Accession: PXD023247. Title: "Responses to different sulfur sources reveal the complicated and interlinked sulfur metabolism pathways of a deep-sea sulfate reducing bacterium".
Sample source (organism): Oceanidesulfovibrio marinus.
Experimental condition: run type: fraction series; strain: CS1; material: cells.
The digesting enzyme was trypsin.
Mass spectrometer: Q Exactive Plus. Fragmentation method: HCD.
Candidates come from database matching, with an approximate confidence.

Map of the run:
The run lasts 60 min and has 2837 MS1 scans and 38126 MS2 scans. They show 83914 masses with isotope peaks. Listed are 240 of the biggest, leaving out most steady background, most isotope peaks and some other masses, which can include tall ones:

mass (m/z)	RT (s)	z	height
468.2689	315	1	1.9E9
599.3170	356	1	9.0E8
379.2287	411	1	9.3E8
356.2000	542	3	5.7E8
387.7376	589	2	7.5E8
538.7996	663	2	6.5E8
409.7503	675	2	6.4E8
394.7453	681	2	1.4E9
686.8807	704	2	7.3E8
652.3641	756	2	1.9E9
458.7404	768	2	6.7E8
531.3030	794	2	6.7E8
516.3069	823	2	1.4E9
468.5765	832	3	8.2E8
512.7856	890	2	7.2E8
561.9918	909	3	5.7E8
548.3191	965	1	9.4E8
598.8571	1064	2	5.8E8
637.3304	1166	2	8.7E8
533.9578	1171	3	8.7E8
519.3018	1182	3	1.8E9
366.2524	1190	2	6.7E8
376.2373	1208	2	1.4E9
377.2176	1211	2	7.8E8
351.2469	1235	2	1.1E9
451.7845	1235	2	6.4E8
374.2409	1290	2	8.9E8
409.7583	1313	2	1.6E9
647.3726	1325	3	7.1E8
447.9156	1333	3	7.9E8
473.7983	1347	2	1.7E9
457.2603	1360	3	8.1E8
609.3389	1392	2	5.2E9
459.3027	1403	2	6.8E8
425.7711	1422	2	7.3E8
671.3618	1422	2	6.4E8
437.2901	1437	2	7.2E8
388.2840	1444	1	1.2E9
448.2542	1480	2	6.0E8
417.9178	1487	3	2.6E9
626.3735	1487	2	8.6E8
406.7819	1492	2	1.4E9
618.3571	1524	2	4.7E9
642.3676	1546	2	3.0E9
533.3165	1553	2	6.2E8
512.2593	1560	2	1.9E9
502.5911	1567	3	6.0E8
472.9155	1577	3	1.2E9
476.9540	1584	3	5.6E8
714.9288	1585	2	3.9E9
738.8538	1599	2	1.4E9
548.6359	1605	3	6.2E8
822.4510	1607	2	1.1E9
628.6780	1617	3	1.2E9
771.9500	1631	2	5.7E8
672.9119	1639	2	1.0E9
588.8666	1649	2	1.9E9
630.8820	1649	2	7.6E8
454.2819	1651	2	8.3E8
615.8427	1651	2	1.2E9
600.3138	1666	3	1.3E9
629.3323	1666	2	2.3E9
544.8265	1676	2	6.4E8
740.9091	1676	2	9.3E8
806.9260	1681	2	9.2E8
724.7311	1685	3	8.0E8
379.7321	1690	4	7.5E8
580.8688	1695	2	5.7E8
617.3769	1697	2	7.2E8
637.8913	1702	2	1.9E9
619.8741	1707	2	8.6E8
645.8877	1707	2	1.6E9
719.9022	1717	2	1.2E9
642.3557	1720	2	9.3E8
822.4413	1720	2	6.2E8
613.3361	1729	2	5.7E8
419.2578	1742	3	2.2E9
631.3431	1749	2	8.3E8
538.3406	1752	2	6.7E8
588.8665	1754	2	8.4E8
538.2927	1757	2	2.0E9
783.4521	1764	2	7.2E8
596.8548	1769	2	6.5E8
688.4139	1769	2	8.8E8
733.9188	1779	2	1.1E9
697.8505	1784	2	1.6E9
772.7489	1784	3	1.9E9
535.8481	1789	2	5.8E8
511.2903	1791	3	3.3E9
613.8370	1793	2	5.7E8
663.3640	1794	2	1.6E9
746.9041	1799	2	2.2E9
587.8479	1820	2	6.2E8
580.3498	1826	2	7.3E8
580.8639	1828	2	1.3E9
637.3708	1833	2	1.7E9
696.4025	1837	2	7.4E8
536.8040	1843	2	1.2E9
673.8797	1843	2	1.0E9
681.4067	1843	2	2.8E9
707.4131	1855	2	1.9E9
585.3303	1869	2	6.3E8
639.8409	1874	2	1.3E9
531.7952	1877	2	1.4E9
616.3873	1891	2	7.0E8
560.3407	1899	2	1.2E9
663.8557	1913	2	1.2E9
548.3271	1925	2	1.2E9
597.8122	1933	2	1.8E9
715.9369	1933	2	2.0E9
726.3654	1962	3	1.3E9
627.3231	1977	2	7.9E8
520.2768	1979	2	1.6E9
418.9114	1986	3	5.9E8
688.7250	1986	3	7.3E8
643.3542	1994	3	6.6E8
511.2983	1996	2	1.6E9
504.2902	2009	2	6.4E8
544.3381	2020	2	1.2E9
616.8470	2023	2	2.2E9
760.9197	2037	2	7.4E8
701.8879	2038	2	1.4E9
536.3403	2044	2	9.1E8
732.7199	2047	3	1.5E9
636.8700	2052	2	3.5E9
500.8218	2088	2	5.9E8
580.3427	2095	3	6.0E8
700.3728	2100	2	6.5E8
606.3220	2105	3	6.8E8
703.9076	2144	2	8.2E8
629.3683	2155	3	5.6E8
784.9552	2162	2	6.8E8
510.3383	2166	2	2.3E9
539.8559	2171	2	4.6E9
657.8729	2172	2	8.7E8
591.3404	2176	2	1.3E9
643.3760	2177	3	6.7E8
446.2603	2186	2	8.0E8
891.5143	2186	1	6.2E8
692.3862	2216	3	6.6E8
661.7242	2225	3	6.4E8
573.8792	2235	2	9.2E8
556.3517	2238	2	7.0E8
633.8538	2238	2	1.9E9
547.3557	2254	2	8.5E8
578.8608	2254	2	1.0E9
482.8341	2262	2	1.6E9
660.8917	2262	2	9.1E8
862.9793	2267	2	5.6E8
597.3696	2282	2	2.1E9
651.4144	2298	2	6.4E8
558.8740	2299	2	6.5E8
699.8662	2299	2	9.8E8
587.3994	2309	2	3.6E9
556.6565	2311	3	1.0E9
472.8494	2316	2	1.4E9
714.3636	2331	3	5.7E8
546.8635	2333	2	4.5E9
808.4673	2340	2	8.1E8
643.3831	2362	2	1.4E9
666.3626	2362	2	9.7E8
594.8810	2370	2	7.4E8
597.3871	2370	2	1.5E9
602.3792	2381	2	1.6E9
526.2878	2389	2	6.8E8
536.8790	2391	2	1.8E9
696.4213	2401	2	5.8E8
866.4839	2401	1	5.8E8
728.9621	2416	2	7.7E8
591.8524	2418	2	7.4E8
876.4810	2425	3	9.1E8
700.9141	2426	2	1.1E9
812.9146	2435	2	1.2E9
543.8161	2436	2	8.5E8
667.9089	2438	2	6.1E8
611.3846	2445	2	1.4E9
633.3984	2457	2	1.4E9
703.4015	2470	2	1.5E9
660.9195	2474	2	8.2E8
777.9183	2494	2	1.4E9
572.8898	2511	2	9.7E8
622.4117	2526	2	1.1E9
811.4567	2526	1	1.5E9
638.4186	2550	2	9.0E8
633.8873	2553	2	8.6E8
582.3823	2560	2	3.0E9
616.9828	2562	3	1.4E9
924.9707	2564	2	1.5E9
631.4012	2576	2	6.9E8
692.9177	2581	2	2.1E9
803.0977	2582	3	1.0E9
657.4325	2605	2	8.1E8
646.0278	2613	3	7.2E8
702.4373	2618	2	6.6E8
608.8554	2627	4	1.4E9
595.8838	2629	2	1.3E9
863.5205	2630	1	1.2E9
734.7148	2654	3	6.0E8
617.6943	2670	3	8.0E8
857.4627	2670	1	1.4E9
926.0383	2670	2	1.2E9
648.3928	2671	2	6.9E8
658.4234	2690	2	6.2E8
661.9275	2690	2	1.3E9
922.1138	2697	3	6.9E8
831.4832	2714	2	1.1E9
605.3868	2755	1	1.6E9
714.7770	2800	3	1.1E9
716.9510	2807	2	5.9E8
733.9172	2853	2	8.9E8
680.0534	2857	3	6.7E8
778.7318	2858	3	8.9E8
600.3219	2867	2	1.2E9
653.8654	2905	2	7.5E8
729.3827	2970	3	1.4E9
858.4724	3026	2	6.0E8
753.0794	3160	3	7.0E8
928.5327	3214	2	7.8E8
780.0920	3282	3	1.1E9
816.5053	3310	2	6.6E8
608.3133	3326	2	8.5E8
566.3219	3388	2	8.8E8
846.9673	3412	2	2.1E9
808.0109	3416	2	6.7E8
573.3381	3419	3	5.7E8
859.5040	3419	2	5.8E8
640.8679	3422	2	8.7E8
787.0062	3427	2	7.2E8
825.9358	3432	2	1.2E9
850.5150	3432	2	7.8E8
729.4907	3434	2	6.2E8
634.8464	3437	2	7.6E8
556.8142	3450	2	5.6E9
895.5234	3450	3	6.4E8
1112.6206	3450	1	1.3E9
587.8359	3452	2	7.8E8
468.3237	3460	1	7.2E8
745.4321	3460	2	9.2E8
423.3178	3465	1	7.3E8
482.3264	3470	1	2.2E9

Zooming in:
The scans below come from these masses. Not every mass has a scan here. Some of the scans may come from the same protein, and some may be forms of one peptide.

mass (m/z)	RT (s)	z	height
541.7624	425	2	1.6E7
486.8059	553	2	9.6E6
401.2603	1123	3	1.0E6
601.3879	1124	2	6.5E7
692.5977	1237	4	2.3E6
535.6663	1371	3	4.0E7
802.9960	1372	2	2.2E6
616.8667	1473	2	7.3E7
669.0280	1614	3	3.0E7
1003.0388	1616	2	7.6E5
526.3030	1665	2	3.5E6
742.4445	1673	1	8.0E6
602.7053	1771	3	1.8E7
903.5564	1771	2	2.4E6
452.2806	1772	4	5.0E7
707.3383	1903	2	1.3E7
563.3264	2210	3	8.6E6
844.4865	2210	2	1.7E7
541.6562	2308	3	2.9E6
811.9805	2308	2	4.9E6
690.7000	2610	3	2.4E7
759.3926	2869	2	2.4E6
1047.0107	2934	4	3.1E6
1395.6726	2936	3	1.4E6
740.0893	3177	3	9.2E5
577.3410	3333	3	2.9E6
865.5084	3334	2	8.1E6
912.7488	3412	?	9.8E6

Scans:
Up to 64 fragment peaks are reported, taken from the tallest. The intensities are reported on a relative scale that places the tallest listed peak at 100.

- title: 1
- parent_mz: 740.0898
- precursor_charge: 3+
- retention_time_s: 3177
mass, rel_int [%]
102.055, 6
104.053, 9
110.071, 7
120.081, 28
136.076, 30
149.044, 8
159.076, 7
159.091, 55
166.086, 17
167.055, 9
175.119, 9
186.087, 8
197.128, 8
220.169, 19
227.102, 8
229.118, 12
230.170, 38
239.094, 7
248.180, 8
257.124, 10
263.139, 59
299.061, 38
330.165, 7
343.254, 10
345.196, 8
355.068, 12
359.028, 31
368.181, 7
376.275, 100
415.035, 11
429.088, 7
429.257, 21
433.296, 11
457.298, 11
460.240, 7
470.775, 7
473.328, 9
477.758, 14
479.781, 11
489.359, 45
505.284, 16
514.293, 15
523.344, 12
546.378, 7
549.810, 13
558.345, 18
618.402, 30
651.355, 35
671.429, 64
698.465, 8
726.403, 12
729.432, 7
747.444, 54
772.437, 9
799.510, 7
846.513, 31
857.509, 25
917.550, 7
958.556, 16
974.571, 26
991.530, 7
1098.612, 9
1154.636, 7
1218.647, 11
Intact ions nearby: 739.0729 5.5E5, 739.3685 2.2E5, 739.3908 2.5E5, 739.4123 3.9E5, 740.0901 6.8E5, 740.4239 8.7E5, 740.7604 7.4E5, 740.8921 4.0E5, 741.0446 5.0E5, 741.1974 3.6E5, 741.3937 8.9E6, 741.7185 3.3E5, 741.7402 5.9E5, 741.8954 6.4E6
Marked peaks:
y1 +K[+229.1629] 376.275
y2 +L 489.359
y3 +E 618.402
y4 +E 747.444
y5 +V 846.513
y6 +A 917.550
y7 +G 974.571
b3 +[+229.1629]-GAV 457.298
b4 +T 558.345
b5 +L 671.429
b6 +W 857.509
b7 +T 958.556
y4-18 729.432
b9-18 1098.612
int(SA) 159.076
int(QG) 186.087
int(VE) 229.118
int(AQG) 257.124
E immonium 102.055
W immonium 159.091
cleaved tag 230.170
Putative peptide: [+229.1629]-GAVTLWTSAQGAVEELK[+229.1629]
Confidence: confident

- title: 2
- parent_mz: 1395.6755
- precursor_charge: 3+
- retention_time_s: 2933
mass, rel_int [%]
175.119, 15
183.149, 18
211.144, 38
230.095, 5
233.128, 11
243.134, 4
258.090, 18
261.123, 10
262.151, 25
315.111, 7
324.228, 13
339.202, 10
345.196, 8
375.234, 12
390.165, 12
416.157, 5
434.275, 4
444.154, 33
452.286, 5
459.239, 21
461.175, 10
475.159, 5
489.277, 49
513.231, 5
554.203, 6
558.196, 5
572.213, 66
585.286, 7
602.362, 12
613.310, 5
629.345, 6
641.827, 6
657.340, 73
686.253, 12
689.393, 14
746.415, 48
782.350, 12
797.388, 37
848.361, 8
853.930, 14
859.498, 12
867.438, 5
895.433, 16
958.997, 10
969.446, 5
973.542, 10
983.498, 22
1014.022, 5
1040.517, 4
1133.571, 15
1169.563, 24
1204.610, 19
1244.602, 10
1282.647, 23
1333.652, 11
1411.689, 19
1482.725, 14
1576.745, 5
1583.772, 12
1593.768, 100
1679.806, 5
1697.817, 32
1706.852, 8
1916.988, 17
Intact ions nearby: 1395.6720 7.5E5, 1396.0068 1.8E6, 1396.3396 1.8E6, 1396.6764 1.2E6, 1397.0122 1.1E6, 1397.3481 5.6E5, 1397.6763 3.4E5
Marked peaks:
y1 +R 175.119
y2 +S 262.151
y3 +L 375.234
y4 +N 489.277
y5 +I 602.362
y6 +S 689.393
y7 +G 746.415
y8 +L 859.498
y9 +N 973.542
y10 +C[+57.0215] 1133.571
y11 +A 1204.610
y12 +E 1333.652
y14 +PY 1593.768
y14^2+ 797.388
y15 +L 1706.852
y15^2+ 853.930
y17 +PL 1916.988
y17^2+ 958.997
y22^2+ 1244.602
b1 +[+229.1629]-D 345.196
b2 +N 459.239
b4 +PT 657.340
b7 +PTQ 983.498
b8 +G 1040.517
b9 +E 1169.563
b10 +I 1282.647
b11 +E 1411.689
b12 +A 1482.725
b13 +T 1583.772
b14 +N 1697.817
y14-17 1576.745
y18-18^2+ 1014.022
b14-18 1679.806
a4 629.345
int(PL-28) 183.149
int(PL) 211.144
int(PC[+57.0215]-28) 230.095
int(PY-28) 233.128
int(EI) 243.134
int(PC[+57.0215]) 258.090
int(PY) 261.123
int(PC[+57.0215]G) 315.111
int(PLL) 324.228
int(QPL) 339.202
int(PYE) 390.165
int(PC[+57.0215]GE) 444.154
int(QPLL) 452.286
int(C[+57.0215]GEQ) 475.159
int(PTQGE) 513.231
int(PC[+57.0215]GEQ) 572.213
Putative peptide: [+229.1629]-DNPTPTQGEIEATNPC[+57.0215]GEQPLLPYEAC[+57.0215]NLGSINLSR
Confidence: confident

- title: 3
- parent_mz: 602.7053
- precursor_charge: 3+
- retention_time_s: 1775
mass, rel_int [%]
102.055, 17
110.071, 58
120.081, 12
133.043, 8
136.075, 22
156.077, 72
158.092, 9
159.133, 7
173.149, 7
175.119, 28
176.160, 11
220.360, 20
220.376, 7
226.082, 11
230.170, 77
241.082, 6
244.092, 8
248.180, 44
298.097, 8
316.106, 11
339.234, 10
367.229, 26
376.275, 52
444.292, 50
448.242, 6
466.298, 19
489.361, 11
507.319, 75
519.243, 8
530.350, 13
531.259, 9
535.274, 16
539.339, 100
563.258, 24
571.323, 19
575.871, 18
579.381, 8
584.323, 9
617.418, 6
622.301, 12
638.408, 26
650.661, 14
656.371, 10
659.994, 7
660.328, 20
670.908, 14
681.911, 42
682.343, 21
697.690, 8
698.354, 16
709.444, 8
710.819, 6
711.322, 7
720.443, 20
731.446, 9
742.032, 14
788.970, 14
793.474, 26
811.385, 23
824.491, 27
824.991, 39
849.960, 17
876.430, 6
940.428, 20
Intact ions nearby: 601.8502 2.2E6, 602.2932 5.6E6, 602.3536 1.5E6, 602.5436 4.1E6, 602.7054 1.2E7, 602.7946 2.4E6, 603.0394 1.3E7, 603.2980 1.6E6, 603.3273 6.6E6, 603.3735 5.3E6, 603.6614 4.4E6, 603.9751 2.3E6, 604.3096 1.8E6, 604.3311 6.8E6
Marked peaks:
y1 +R 175.119
y4 +VLG 444.292
y6 +PD 656.371
y7^2+ +K[+229.1629] 507.319
y10^2+ +LVD 670.908
y11^2+ +V 720.443
b1 +[+229.1629]-H 367.229
b2 +V 466.298
b3 +L 579.381
b5 +VD 793.474
b6^2+ +K[+229.1629] 575.871
b8^2+ +PD 681.911
b9^2+ +V 731.446
y1-17 158.092
a1 339.234
H immonium 110.071
cleaved tag 230.170
Putative peptide: [+229.1629]-HVLVDK[+229.1629]PDVLGR
Confidence: confident

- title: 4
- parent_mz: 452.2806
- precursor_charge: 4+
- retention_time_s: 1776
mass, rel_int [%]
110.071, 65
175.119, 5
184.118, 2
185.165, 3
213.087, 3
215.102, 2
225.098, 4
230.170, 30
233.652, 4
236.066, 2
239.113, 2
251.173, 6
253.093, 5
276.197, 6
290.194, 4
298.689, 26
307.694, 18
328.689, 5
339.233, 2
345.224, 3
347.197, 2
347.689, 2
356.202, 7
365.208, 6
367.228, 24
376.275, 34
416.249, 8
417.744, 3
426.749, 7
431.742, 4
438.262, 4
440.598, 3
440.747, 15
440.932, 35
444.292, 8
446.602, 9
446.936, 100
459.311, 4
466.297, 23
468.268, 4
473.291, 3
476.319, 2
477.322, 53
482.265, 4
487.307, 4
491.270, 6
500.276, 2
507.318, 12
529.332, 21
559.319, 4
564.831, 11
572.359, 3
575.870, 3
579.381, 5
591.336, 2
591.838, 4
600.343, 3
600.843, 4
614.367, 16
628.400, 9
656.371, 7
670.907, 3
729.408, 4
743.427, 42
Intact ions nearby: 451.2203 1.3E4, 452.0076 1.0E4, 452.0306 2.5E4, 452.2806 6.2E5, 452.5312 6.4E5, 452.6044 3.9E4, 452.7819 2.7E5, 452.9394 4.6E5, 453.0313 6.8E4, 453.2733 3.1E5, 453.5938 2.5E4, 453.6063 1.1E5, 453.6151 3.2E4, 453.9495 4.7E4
The same neutral mass as scan 3, at another charge and at about the same time. Shared peaks include that scan's b2, b3, b6^2+, y1, y4, y6, y7^2+ and y10^2+.
Marked peaks:
y1 +R 175.119
y3 +LG 345.224
y4 +V 444.292
y5 +D 559.319
y6 +P 656.371
y6^2+ 328.689
y7^2+ +K[+229.1629] 507.318
y8^2+ +D 564.831
y9^2+ +V 614.367
y10^2+ +L 670.907
b1 +[+229.1629]-H 367.228
b1^2+ 184.118
b2 +V 466.297
b2^2+ 233.652
b3 +L 579.381
b3^2+ 290.194
b6^2+ +VDK[+229.1629] 575.870
a1 339.233
int(VDK[+229.1629]) 572.359
H immonium 110.071
cleaved tag 230.170
Putative peptide: [+229.1629]-HVLVDK[+229.1629]PDVLGR
Confidence: confident

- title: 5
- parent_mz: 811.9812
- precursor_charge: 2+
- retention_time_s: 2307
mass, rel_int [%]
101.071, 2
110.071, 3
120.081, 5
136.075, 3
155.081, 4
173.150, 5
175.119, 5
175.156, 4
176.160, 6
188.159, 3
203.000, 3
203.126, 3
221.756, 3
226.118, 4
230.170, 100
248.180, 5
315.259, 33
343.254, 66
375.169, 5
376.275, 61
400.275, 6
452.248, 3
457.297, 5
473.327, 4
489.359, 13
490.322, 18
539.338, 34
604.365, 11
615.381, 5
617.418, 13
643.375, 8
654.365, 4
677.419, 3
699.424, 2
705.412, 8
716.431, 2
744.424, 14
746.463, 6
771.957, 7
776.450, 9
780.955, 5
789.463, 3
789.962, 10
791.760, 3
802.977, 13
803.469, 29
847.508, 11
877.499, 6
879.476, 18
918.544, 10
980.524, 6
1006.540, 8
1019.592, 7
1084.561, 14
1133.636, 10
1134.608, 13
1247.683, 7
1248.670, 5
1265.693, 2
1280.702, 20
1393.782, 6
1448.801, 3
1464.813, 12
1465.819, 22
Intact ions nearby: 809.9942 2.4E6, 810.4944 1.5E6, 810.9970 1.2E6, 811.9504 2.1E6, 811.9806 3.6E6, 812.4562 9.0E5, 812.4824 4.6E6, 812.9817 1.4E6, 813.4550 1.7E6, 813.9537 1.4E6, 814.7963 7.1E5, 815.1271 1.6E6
Marked peaks:
y1 +K[+229.1629] 376.275
y2 +I 489.359
y3 +Q 617.418
y4 +E 746.463
y5 +T 847.508
y6 +A 918.544
y7 +T 1019.592
y8 +N 1133.636
y9 +F 1280.702
b1 +[+229.1629]-I 343.254
b2 +F 490.322
b3 +N 604.365
b4 +T 705.412
b5 +A 776.450
b6 +T 877.499
b7 +E 1006.540
b8 +Q 1134.608
b9 +I 1247.683
a1 315.259
a4 677.419
precursor-18^2+ 802.977
precursor-17^2+ 803.469
Q immonium 101.071
F immonium 120.081
cleaved tag 230.170
Putative peptide: [+229.1629]-IFNTATEQIK[+229.1629]
Confidence: confident

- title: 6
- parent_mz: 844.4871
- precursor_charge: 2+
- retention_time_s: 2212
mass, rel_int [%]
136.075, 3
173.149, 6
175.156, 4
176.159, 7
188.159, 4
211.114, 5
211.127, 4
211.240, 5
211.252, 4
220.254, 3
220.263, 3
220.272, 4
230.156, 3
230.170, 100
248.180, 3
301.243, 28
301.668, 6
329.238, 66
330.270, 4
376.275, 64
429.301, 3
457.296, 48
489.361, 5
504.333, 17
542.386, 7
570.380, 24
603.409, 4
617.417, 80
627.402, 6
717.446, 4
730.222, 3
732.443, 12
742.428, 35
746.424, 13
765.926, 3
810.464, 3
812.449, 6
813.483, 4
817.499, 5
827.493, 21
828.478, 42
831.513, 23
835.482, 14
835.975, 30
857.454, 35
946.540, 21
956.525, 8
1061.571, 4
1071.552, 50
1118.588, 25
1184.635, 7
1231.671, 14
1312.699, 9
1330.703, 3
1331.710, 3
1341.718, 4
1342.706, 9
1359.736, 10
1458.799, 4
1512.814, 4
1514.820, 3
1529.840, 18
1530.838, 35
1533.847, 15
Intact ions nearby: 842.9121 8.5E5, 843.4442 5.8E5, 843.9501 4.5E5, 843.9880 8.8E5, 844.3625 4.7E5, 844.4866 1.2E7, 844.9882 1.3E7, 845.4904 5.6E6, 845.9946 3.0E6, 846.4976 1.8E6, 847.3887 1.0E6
Marked peaks:
y1 +K[+229.1629] 376.275
y2 +Q 504.333
y3 +L 617.417
y4 +D 732.443
y5 +V 831.513
y6 +D 946.540
y7 +D 1061.571
y8 +G 1118.588
y9 +L 1231.671
y10 +Q 1359.736
b1 +[+229.1629]-V 329.238
b2 +Q 457.296
b3 +L 570.380
b4 +G 627.402
b5 +D 742.428
b6 +D 857.454
b7 +V 956.525
b8 +D 1071.552
b9 +L 1184.635
b10 +Q 1312.699
y10-18 1341.718
y10-17 1342.706
a1 301.243
a2 429.301
a3 542.386
precursor-18^2+ 835.482
precursor-17^2+ 835.975
cleaved tag 230.170
Putative peptide: [+229.1629]-VQLGDDVDLQK[+229.1629]
Confidence: confident

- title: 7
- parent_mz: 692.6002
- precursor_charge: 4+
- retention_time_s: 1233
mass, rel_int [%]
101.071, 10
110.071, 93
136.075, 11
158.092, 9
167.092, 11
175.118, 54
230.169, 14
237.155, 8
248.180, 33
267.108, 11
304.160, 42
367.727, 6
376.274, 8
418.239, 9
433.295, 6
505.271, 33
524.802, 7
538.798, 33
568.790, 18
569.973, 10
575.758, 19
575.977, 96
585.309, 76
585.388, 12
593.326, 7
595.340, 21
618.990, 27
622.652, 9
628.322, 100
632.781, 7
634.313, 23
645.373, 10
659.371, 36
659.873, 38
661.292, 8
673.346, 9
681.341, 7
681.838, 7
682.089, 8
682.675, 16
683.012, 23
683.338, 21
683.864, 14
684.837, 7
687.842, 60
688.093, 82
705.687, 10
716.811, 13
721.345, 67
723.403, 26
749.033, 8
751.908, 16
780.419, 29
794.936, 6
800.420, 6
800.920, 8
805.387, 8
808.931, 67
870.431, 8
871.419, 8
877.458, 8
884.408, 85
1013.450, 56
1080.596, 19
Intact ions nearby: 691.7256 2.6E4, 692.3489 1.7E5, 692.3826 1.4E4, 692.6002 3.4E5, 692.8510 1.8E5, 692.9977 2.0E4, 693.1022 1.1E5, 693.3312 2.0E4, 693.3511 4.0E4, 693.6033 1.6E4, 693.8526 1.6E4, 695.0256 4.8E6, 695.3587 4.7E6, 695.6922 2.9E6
Marked peaks:
y1 +R 175.118
y4 +TAA 418.239
y5 +S 505.271
y6 +E 634.313
y7 +S 721.345
y8 +Y 884.408
y9 +E 1013.450
y10^2+ +H 575.758
y12^2+ +GG 632.781
y13^2+ +G 661.292
b2^2+ +[+229.1629]-SR 237.155
b7^2+ 538.798
b8^2+ +L 595.340
b9^2+ +Q 659.371
b10^2+ +Q 723.403
b11^2+ +G 751.908
b12^2+ +G 780.419
b13^2+ +G 808.931
b14^2+ +H 877.458
b14^3+ 585.309
b15^3+ +E 628.322
b16^3+ +Y 682.675
y1-17 158.092
y14-17^2+ 716.811
b13-17^2+ 800.420
precursor-18^4+ 687.842
precursor-17^4+ 688.093
int(HE) 267.108
Q immonium 101.071
H immonium 110.071
Y immonium 136.075
cleaved tag 230.169
b9^2+ 13C 659.873
b16^3+ 13C 683.012
b13-17^2+ 13C 800.920
Putative peptide: [+229.1629]-SRPTYLELQQGGGHEYSESTAAR at M+1
Confidence: confident

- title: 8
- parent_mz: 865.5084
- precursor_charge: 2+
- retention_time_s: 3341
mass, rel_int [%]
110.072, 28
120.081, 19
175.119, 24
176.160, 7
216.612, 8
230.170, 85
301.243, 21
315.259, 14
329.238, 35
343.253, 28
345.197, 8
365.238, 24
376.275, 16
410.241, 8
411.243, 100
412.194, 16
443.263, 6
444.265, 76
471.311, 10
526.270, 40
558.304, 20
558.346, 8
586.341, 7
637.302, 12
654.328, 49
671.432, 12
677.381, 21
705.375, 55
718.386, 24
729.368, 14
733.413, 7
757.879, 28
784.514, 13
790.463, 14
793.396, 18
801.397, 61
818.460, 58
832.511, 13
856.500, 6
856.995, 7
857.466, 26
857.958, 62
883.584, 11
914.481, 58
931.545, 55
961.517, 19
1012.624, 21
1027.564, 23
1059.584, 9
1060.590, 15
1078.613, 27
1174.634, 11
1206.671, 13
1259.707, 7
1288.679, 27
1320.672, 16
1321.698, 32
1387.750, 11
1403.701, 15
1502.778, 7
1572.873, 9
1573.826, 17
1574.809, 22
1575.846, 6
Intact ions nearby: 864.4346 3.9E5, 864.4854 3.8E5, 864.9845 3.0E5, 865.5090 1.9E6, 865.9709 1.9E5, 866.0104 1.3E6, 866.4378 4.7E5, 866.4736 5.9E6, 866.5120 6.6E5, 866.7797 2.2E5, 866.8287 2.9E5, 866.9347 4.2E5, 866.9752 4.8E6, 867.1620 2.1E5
Marked peaks:
y1 +R 175.119
y6 718.386
y9 +LVE 1059.584
y11 +SI 1259.707
y12 +Q 1387.750
b1 +[+229.1629]-L 343.253
b2 +Q 471.311
b3 +S 558.346
b4 +I 671.432
b5 +L 784.514
b6 +V 883.584
b7 +E 1012.624
a1 315.259
precursor-18^2+ 856.500
precursor-17^2+ 856.995
F immonium 120.081
cleaved tag 230.170
Putative peptide: [+229.1629]-LQSILVEPLGFER
Confidence: probable

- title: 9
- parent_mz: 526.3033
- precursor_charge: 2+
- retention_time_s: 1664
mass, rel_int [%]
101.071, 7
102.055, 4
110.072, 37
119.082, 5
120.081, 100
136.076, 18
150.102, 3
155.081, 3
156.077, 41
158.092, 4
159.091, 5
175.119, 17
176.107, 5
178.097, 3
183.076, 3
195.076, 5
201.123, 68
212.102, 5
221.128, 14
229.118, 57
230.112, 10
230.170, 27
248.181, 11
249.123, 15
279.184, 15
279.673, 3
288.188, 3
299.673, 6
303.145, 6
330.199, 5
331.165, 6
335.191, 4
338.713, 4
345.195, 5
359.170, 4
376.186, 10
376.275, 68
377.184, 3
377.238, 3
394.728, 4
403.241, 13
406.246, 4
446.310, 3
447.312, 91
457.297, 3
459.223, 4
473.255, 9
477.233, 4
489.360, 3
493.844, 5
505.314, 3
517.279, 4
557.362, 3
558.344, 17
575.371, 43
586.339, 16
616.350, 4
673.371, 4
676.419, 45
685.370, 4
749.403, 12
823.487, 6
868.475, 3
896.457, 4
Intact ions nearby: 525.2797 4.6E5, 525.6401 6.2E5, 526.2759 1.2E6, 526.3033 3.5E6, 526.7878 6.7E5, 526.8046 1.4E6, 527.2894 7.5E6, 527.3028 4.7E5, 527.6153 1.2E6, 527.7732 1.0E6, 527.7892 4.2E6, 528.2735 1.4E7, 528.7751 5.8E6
Marked peaks:
y1 +K[+229.1629] 376.275
y2 +A 447.312
y3 +Q 575.371
y4 +T 676.419
y4^2+ 338.713
y5 +F 823.487
b2 +DL 229.118
b3 +F 376.186
b4 +T 477.233
y3-18 557.362
y3-17 558.344
y4-17^2+ 330.199
y5-18^2+ 403.241
b4-18 459.223
a2 201.123
int(TQ-18) 212.102
int(FT-28) 221.128
int(TQ) 230.112
int(FT) 249.123
int(FTQ-18) 359.170
int(FTQ) 377.184
Q immonium 101.071
F immonium 120.081
cleaved tag 230.170
Putative peptide: DLFTQAK[+229.1629]
Confidence: confident

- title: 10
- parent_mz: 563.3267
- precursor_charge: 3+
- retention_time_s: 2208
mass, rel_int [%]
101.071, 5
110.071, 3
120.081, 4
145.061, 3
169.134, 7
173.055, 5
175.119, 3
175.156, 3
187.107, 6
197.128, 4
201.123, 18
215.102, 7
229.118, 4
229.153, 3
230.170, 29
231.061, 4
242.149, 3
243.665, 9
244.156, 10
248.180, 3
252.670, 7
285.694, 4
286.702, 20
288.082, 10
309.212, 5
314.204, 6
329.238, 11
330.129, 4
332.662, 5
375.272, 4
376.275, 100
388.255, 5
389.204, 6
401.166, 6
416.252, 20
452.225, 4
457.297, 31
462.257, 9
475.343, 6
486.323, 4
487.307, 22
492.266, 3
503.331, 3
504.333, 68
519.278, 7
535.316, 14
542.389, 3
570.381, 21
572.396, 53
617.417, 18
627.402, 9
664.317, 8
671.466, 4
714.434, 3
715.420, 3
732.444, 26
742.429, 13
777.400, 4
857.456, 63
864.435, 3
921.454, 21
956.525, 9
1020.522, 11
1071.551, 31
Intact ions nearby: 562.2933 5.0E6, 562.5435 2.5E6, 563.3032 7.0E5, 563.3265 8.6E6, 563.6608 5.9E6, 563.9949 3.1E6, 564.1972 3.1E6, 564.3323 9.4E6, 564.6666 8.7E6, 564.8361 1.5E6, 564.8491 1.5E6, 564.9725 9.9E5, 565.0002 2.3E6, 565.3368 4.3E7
The same neutral mass as scan 6, in a different charge state and at about the same time. The peaks in common include that scan's b5, b6, b7, b8, y1, y2, y3 and y4.
Marked peaks:
y1 +K[+229.1629] 376.275
y2 +Q 504.333
y2^2+ 252.670
y3 +L 617.417
y3^2+ 309.212
y4 +D 732.444
b1 +[+229.1629]-V 329.238
b2 +Q 457.297
b3 +L 570.381
b4 +G 627.402
b5 +D 742.429
b6 +D 857.456
b7 +V 956.525
b8 +D 1071.551
y2-18 486.323
y2-17 487.307
y2-17^2+ 244.156
y4-18 714.434
y4-17 715.420
a3 542.389
int(GD-28) 145.061
int(GD) 173.055
int(DV-28) 187.107
int(DL-28) 201.123
int(DV) 215.102
int(DL) 229.118
int(DD) 231.061
int(QL) 242.149
int(GDD) 288.082
int(DDV) 330.129
int(LGDD) 401.166
Q immonium 101.071
cleaved tag 230.170
Putative peptide: [+229.1629]-VQLGDDVDLQK[+229.1629]
Confidence: confident

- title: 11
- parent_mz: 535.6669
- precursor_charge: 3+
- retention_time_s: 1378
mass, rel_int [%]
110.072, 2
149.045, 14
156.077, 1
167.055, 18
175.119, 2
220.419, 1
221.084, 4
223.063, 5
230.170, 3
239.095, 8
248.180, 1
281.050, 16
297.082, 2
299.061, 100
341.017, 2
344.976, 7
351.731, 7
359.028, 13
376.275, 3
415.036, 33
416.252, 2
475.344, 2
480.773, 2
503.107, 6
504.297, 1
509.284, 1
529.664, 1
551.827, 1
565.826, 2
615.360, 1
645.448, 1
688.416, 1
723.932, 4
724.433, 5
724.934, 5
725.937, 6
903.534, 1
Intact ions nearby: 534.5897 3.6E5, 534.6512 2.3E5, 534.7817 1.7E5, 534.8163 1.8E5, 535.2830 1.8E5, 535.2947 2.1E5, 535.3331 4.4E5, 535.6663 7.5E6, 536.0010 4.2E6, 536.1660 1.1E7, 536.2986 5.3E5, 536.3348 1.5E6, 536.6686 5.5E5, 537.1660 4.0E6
Marked peaks:
y1 +K[+229.1629] 376.275
y2 +V 475.344
y4 +GL 645.448
y6 +EE 903.534
b2^2+ +[+229.1629]-K[+229.1629]D 351.731
b3^2+ +E 416.252
b4^2+ +E 480.773
b5^2+ +G 509.284
b6^2+ +L 565.826
b7^2+ +V 615.360
precursor-18^3+ 529.664
cleaved tag 230.170
Putative peptide: [+229.1629]-K[+229.1629]DEEGLVK[+229.1629]
Confidence: probable

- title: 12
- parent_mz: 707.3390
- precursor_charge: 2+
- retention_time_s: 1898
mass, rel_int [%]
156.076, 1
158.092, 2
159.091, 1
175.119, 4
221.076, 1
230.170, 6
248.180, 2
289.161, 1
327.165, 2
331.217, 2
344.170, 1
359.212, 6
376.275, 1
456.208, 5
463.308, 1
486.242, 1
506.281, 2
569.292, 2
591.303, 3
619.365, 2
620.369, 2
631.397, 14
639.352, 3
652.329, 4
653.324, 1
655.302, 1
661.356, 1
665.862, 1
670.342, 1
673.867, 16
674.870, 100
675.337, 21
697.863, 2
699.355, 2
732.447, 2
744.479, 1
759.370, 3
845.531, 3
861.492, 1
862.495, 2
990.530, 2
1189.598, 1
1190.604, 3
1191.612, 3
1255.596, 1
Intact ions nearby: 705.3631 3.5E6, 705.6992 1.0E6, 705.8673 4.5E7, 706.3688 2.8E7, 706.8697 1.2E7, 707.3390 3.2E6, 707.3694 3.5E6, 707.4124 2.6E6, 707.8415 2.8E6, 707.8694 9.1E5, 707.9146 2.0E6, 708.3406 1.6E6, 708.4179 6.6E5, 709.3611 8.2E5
Marked peaks:
y1 +R 175.119
y4 +M[+15.9949]FW 655.302
b1 +[+229.1629]-E 359.212
b5 759.370
y1-17 158.092
y2-17 344.170
y4-64 591.303
a1 331.217
precursor-64^2+ 675.337
W immonium 159.091
cleaved tag 230.170
Putative peptide: [+229.1629]-ESPTDM[+15.9949]FWR
Confidence: probable
Likely also present: [+229.1629]-EFILENM[+15.9949]GGR, charge 2, m/z 705.87; its peaks: y3 289.161, b2 506.281, b3 619.365, b4 732.447, b5 861.492

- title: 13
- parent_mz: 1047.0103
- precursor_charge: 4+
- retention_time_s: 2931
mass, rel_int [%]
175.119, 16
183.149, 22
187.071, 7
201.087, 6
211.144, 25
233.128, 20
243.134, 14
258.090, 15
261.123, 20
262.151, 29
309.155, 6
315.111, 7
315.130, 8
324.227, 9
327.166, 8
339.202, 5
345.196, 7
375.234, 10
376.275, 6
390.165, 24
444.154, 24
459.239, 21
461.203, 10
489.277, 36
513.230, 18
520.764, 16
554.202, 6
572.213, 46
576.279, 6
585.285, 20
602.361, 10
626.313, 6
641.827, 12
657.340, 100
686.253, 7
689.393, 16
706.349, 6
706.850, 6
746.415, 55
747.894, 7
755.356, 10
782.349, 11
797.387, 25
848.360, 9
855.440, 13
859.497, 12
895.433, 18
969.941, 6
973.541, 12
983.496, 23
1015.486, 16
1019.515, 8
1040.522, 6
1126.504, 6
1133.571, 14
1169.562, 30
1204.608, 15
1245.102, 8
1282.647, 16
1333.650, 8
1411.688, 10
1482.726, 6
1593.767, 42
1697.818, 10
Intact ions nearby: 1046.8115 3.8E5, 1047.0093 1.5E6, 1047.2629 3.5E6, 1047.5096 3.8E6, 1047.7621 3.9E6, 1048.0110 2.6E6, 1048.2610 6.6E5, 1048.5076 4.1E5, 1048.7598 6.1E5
Same neutral mass as scan 2, in a different charge state and at about the same time. Shared peaks include scan 2's y7, y8, y9, y10, y11, y12, y14 and y14^2+.
Marked peaks:
y1 +R 175.119
y2 +S 262.151
y3 +L 375.234
y4 +N 489.277
y5 +I 602.361
y6 +S 689.393
y7 +G 746.415
y8 +L 859.497
y9 +N 973.541
y10 +C[+57.0215] 1133.571
y11 +A 1204.608
y12 +E 1333.650
y14 +PY 1593.767
y14^2+ 797.387
b1 +[+229.1629]-D 345.196
b2 +N 459.239
b4 +PT 657.340
b6 +PT 855.440
b7 +Q 983.496
b8 +G 1040.522
b9 +E 1169.562
b10 +I 1282.647
b11 +E 1411.688
b12 +A 1482.726
b14 +TN 1697.818
int(PL-28) 183.149
int(GE) 187.071
int(EA) 201.087
int(PL) 211.144
int(PY-28) 233.128
int(EI) 243.134
int(PC[+57.0215]) 258.090
int(PY) 261.123
int(PTQ-18) 309.155
int(PC[+57.0215]G) 315.111
int(QGE) 315.130
int(PLL) 324.227
int(PTQ) 327.166
int(QPL) 339.202
int(PYE) 390.165
int(PC[+57.0215]GE) 444.154
int(PYEA) 461.203
int(PTQGE) 513.230
int(PC[+57.0215]GEQ) 572.213
int(PTQGEI) 626.313
Putative peptide: [+229.1629]-DNPTPTQGEIEATNPC[+57.0215]GEQPLLPYEAC[+57.0215]NLGSINLSR
Confidence: confident

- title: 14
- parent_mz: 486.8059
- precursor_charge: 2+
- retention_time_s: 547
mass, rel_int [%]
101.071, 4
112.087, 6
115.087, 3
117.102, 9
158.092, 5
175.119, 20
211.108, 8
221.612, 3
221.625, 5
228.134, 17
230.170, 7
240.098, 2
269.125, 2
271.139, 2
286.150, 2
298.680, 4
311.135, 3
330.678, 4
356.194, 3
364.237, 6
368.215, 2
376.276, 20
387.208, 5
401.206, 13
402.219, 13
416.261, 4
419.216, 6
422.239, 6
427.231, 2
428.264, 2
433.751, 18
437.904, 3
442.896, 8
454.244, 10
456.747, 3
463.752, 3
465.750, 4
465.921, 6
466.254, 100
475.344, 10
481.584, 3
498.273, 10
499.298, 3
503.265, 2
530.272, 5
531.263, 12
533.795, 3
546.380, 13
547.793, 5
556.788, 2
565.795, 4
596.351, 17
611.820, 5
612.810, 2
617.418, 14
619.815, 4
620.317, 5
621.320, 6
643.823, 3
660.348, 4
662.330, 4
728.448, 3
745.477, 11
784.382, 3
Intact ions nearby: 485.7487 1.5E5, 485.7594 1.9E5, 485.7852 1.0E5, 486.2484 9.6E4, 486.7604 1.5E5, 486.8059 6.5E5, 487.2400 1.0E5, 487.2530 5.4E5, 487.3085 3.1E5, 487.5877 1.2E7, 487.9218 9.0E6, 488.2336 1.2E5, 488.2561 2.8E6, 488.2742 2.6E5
Marked peaks:
y1 +K[+229.1629] 376.276
y2 +V 475.344
y3 +A 546.380
y4 +A 617.418
y5 +Q 745.477
b2 +VQ 228.134
b3 +Q 356.194
b4 +A 427.231
b5 +A 498.273
y5-17 728.448
b2-17 211.108
int(QAA) 271.139
Q immonium 101.071
cleaved tag 230.170
Putative peptide: VQQAAVK[+229.1629]
Confidence: confident

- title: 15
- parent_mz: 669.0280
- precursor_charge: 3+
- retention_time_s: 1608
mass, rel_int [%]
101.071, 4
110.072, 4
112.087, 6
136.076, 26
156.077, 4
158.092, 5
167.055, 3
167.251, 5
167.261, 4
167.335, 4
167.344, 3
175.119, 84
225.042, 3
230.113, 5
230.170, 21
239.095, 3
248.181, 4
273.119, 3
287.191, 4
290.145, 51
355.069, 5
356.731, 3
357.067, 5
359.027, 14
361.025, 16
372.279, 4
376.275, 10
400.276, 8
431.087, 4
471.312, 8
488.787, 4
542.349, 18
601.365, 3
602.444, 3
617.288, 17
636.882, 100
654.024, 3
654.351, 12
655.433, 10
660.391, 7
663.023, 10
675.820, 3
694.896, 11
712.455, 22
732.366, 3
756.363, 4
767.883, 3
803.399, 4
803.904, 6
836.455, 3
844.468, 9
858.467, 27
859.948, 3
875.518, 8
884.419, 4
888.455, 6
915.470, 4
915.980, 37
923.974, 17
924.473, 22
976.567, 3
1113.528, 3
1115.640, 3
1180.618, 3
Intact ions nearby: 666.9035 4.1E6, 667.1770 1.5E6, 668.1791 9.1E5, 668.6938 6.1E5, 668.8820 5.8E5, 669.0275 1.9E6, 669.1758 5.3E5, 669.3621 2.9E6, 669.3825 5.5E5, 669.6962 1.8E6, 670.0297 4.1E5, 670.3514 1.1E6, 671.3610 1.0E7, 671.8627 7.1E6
Marked peaks:
y1 +R 175.119
y2 +D 290.145
y5 +PTE 617.288
y11^2+ 675.820
y12^2+ +L 732.366
y13^2+ +A 767.883
y14^2+ +A 803.399
y15^2+ +L 859.948
b1 +[+229.1629]-G 287.191
b2 +L 400.276
b3 +A 471.312
b4 +A 542.349
b5 +L 655.433
b6 +G 712.455
b7 +Y 875.518
b8 +T 976.567
b11^2+ +QQR 694.896
b14^2+ +PTE 858.467
b15^2+ +D 915.980
y1-17 158.092
y2-17 273.119
y6-17 756.363
y7-17 884.419
y9-17 1113.528
a2 372.279
precursor-18^3+ 663.023
int(TQ) 230.113
Q immonium 101.071
R-17 immonium 112.087
Y immonium 136.076
cleaved tag 230.170
y14^2+ 13C 803.904
Putative peptide: [+229.1629]-GLAALGYTQQRPTEDR
Confidence: confident

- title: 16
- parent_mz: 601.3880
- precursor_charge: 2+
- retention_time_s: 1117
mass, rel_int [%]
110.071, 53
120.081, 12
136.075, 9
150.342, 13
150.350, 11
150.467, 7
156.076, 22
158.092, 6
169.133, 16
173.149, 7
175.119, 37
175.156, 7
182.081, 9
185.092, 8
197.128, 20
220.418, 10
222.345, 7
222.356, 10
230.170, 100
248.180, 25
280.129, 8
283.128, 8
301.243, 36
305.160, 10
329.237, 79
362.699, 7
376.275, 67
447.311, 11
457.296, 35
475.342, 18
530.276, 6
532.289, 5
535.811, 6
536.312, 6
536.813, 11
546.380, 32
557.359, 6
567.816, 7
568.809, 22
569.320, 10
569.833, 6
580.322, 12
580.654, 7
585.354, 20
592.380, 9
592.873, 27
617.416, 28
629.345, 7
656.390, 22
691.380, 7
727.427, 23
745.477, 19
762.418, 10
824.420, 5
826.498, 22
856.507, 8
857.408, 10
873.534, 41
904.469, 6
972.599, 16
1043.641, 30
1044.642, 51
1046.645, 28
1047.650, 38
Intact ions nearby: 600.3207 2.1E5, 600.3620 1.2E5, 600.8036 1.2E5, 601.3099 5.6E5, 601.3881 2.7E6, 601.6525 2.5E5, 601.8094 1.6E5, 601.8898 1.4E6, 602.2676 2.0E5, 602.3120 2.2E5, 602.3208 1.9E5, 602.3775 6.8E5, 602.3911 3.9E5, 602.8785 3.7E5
Against scan 14, the neutral mass is about 229.16 Da heavier. The peaks in common include scan 14's y1, y2, y3, y4 and y5. Moved by the same mass: that scan's b2 to 457.296, b3 to 585.354, b4 to 656.390, b5 to 727.427.
Marked peaks:
y1 +K[+229.1629] 376.275
y2 +V 475.342
y3 +A 546.380
y4 +A 617.416
y5 +Q 745.477
y6 +Q 873.534
b1 +[+229.1629]-V 329.237
b2 +Q 457.296
b3 +Q 585.354
b4 +A 656.390
b5 +A 727.427
b6 +V 826.498
y6-17 856.507
a1 301.243
a3 557.359
precursor-18^2+ 592.380
precursor-17^2+ 592.873
cleaved tag 230.170
Putative peptide: [+229.1629]-VQQAAVK[+229.1629]
Confidence: confident

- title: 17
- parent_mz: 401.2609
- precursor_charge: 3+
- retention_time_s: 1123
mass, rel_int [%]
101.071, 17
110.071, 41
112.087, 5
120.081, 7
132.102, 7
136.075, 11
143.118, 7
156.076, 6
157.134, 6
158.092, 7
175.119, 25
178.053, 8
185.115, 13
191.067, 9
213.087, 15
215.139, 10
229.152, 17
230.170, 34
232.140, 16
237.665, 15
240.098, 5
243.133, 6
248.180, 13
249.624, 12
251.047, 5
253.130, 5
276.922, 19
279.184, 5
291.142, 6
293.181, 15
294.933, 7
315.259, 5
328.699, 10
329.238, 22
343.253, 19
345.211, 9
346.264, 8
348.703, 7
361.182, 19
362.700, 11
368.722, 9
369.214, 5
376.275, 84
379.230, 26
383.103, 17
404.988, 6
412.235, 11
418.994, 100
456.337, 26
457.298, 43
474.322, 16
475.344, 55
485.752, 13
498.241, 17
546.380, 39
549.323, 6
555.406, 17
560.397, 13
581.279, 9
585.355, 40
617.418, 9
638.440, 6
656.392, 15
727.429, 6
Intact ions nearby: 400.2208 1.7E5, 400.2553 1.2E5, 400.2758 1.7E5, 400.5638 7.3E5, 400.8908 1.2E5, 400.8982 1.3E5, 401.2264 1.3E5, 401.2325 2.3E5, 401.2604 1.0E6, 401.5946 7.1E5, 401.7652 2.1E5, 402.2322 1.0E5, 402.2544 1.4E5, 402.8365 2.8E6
The same neutral mass as scan 16, at another charge and at about the same time. Recurring here: that scan's b2, b3, b4, b5, y1, y2, y3 and y4.
Marked peaks:
y1 +K[+229.1629] 376.275
y2 +V 475.344
y3 +A 546.380
y4 +A 617.418
b1 +[+229.1629]-V 329.238
b2 +Q 457.298
b3 +Q 585.355
b4 +A 656.392
b5 +A 727.429
Q immonium 101.071
cleaved tag 230.170
Putative peptide: [+229.1629]-VQQAAVK[+229.1629]
Confidence: confident

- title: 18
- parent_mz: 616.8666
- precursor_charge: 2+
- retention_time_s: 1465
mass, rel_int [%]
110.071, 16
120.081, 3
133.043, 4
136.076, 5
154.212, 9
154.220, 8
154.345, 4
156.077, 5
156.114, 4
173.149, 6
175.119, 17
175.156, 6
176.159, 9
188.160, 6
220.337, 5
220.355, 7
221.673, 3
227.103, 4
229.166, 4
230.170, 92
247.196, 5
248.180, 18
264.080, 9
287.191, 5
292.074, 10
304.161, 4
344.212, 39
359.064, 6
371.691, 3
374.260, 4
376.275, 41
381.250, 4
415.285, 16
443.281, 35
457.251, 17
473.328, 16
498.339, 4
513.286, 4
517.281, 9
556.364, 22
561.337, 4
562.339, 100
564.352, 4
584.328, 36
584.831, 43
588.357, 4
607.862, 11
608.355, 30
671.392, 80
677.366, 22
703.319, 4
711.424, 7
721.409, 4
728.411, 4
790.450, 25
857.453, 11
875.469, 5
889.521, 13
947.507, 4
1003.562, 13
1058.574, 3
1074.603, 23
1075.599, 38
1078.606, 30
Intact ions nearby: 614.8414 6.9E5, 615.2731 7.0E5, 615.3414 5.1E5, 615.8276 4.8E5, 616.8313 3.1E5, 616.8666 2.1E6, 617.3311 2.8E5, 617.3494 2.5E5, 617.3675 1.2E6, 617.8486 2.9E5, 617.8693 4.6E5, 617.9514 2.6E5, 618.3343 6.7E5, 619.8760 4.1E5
Marked peaks:
y1 +K[+229.1629] 376.275
y3 +GE 562.339
y4 +D 677.366
y5 +L 790.450
y6 +V 889.521
b1 +[+229.1629]-N 344.212
b2 +V 443.281
b3 +L 556.364
b4 +D 671.392
b5 +G 728.411
b6 +E 857.453
a2 415.285
precursor-18^2+ 607.862
precursor-17^2+ 608.355
cleaved tag 230.170
Putative peptide: [+229.1629]-NVLDGEK[+229.1629]
Confidence: confident

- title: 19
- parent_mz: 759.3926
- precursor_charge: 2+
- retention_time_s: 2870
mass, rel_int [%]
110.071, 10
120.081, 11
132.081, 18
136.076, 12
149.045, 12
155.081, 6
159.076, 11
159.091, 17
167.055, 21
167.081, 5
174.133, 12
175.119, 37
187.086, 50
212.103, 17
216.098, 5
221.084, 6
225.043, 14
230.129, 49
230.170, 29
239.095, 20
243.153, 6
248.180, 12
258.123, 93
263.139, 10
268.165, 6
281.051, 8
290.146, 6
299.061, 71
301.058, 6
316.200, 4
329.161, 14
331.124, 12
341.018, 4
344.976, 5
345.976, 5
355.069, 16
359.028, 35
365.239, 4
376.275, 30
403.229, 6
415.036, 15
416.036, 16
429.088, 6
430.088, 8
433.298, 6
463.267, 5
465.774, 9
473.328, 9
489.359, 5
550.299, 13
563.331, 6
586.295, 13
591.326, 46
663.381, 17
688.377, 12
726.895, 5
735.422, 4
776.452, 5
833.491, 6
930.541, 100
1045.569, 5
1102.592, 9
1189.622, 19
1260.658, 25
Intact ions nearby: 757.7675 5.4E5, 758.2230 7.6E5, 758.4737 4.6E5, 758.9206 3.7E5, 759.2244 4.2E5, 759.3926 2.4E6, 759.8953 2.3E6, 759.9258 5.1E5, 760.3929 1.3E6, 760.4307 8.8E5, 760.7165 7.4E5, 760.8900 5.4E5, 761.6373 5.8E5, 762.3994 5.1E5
Marked peaks:
y1 +R 175.119
y2 +D 290.146
y3 +L 403.229
y4 +F 550.299
y5 +I 663.381
y7 +GI 833.491
y8 +P 930.541
y8^2+ 465.774
y9 +D 1045.569
y10 +G 1102.592
y11 +S 1189.622
y12 +A 1260.658
b2 +AW 258.123
b3 +A 329.161
a2 230.129
int(PG) 155.081
int(AS) 159.076
int(ASG) 216.098
int(PGI) 268.165
int(ASGD) 331.124
F immonium 120.081
W immonium 159.091
Putative peptide: AWASGDPGIIFLDR
Confidence: confident

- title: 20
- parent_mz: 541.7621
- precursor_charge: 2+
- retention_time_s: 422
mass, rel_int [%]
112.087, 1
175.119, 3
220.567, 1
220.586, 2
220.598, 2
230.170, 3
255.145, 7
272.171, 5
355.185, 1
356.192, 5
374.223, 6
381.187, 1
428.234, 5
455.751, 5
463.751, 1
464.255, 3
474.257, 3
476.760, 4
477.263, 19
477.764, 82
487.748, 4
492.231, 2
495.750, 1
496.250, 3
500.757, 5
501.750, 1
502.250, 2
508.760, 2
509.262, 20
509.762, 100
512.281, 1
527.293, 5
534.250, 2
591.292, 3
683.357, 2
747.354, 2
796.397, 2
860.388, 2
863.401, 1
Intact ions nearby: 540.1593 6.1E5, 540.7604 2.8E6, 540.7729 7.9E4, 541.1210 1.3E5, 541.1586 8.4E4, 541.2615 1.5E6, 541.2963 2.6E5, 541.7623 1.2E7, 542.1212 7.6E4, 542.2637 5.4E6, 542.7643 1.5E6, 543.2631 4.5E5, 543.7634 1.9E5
Marked peaks:
y1 +R 175.119
y2 +P 272.171
y5 +GFD 591.292
b2 +[+229.1629]-M[+15.9949]D 492.231
y2-17 255.145
b2-64 428.234
b5-64 747.354
precursor-64^2+ 509.762
R-17 immonium 112.087
cleaved tag 230.170
Putative peptide: [+229.1629]-M[+15.9949]DGFDPR
Confidence: possible

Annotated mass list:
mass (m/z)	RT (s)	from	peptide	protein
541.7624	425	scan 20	[+229.1629]-M[+15.9949]DGFDPR (only a guess)	ftsH, if the peptide is right
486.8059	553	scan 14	VQQAAVK[+229.1629]	YtxH domain-containing protein (A0A6P1ZMK9)
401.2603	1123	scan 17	[+229.1629]-VQQAAVK[+229.1629]	YtxH domain-containing protein (A0A6P1ZMK9)
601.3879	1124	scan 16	[+229.1629]-VQQAAVK[+229.1629]	YtxH domain-containing protein (A0A6P1ZMK9)
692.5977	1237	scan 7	[+229.1629]-SRPTYLELQQGGGHEYSESTAAR at M+1	ftsH
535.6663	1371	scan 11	[+229.1629]-K[+229.1629]DEEGLVK[+229.1629]	Vitamin B12-dependent ribonucleotide reductase (A0ABX6NL09)
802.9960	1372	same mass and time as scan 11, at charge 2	[+229.1629]-K[+229.1629]DEEGLVK[+229.1629]	Vitamin B12-dependent ribonucleotide reductase (A0ABX6NL09)
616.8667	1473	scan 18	[+229.1629]-NVLDGEK[+229.1629]	Vitamin B12-dependent ribonucleotide reductase (A0ABX6NL09)
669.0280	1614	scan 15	[+229.1629]-GLAALGYTQQRPTEDR	ftsH
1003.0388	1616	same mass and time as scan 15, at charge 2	[+229.1629]-GLAALGYTQQRPTEDR	ftsH
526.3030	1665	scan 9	DLFTQAK[+229.1629]	ftsH
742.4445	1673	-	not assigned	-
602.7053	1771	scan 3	[+229.1629]-HVLVDK[+229.1629]PDVLGR	ftsH
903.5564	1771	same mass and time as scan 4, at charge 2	[+229.1629]-HVLVDK[+229.1629]PDVLGR	ftsH
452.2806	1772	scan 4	[+229.1629]-HVLVDK[+229.1629]PDVLGR	ftsH
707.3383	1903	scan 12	[+229.1629]-ESPTDM[+15.9949]FWR	Vitamin B12-dependent ribonucleotide reductase (A0ABX6NL09)
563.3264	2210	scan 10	[+229.1629]-VQLGDDVDLQK[+229.1629]	ftsH
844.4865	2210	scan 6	[+229.1629]-VQLGDDVDLQK[+229.1629]	ftsH
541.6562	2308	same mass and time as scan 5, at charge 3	[+229.1629]-IFNTATEQIK[+229.1629]	Vitamin B12-dependent ribonucleotide reductase (A0ABX6NL09)
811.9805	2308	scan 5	[+229.1629]-IFNTATEQIK[+229.1629]	Vitamin B12-dependent ribonucleotide reductase (A0ABX6NL09)
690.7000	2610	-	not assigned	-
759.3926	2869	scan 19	AWASGDPGIIFLDR	Vitamin B12-dependent ribonucleotide reductase (A0ABX6NL09)
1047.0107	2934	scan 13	[+229.1629]-DNPTPTQGEIEATNPC[+57.0215]GEQPLLPYEAC[+57.0215]NLGSINLSR	Vitamin B12-dependent ribonucleotide reductase (A0ABX6NL09)
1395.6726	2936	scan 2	[+229.1629]-DNPTPTQGEIEATNPC[+57.0215]GEQPLLPYEAC[+57.0215]NLGSINLSR	Vitamin B12-dependent ribonucleotide reductase (A0ABX6NL09)
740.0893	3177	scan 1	[+229.1629]-GAVTLWTSAQGAVEELK[+229.1629]	YtxH domain-containing protein (A0A6P1ZMK9)
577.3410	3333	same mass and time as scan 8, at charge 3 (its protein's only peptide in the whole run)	[+229.1629]-LQSILVEPLGFER	GntR family transcriptional regulator (A0A6P1ZBS5) (rests on one peptide)
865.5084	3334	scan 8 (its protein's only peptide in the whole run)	[+229.1629]-LQSILVEPLGFER	GntR family transcriptional regulator (A0A6P1ZBS5) (rests on one peptide)
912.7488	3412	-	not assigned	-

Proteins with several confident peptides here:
- Scans 1, 14, 16 and 17: 2 peptides of YtxH domain-containing protein (DQK91_01185, A0A6P1ZMK9). These scans cover residues 80-103 of its 125 residues.
- Scans 2, 5, 11, 12, 13, 18 and 19: 6 peptides of Vitamin B12-dependent ribonucleotide reductase (E8L03_14410, A0ABX6NL09). These scans cover residues 30-46, 160-169, 252-265, 269-304 and 459-465 of its 753 residues.
- Scans 3, 4, 6, 7, 9, 10 and 15: 5 peptides of ATP-dependent zinc metalloprotease FtsH (ftsH, A0A6P1ZDY7). These scans cover residues 258-264, 339-350, 361-371, 463-478 and 543-565 of its 652 residues. Scan 20 may belong here too.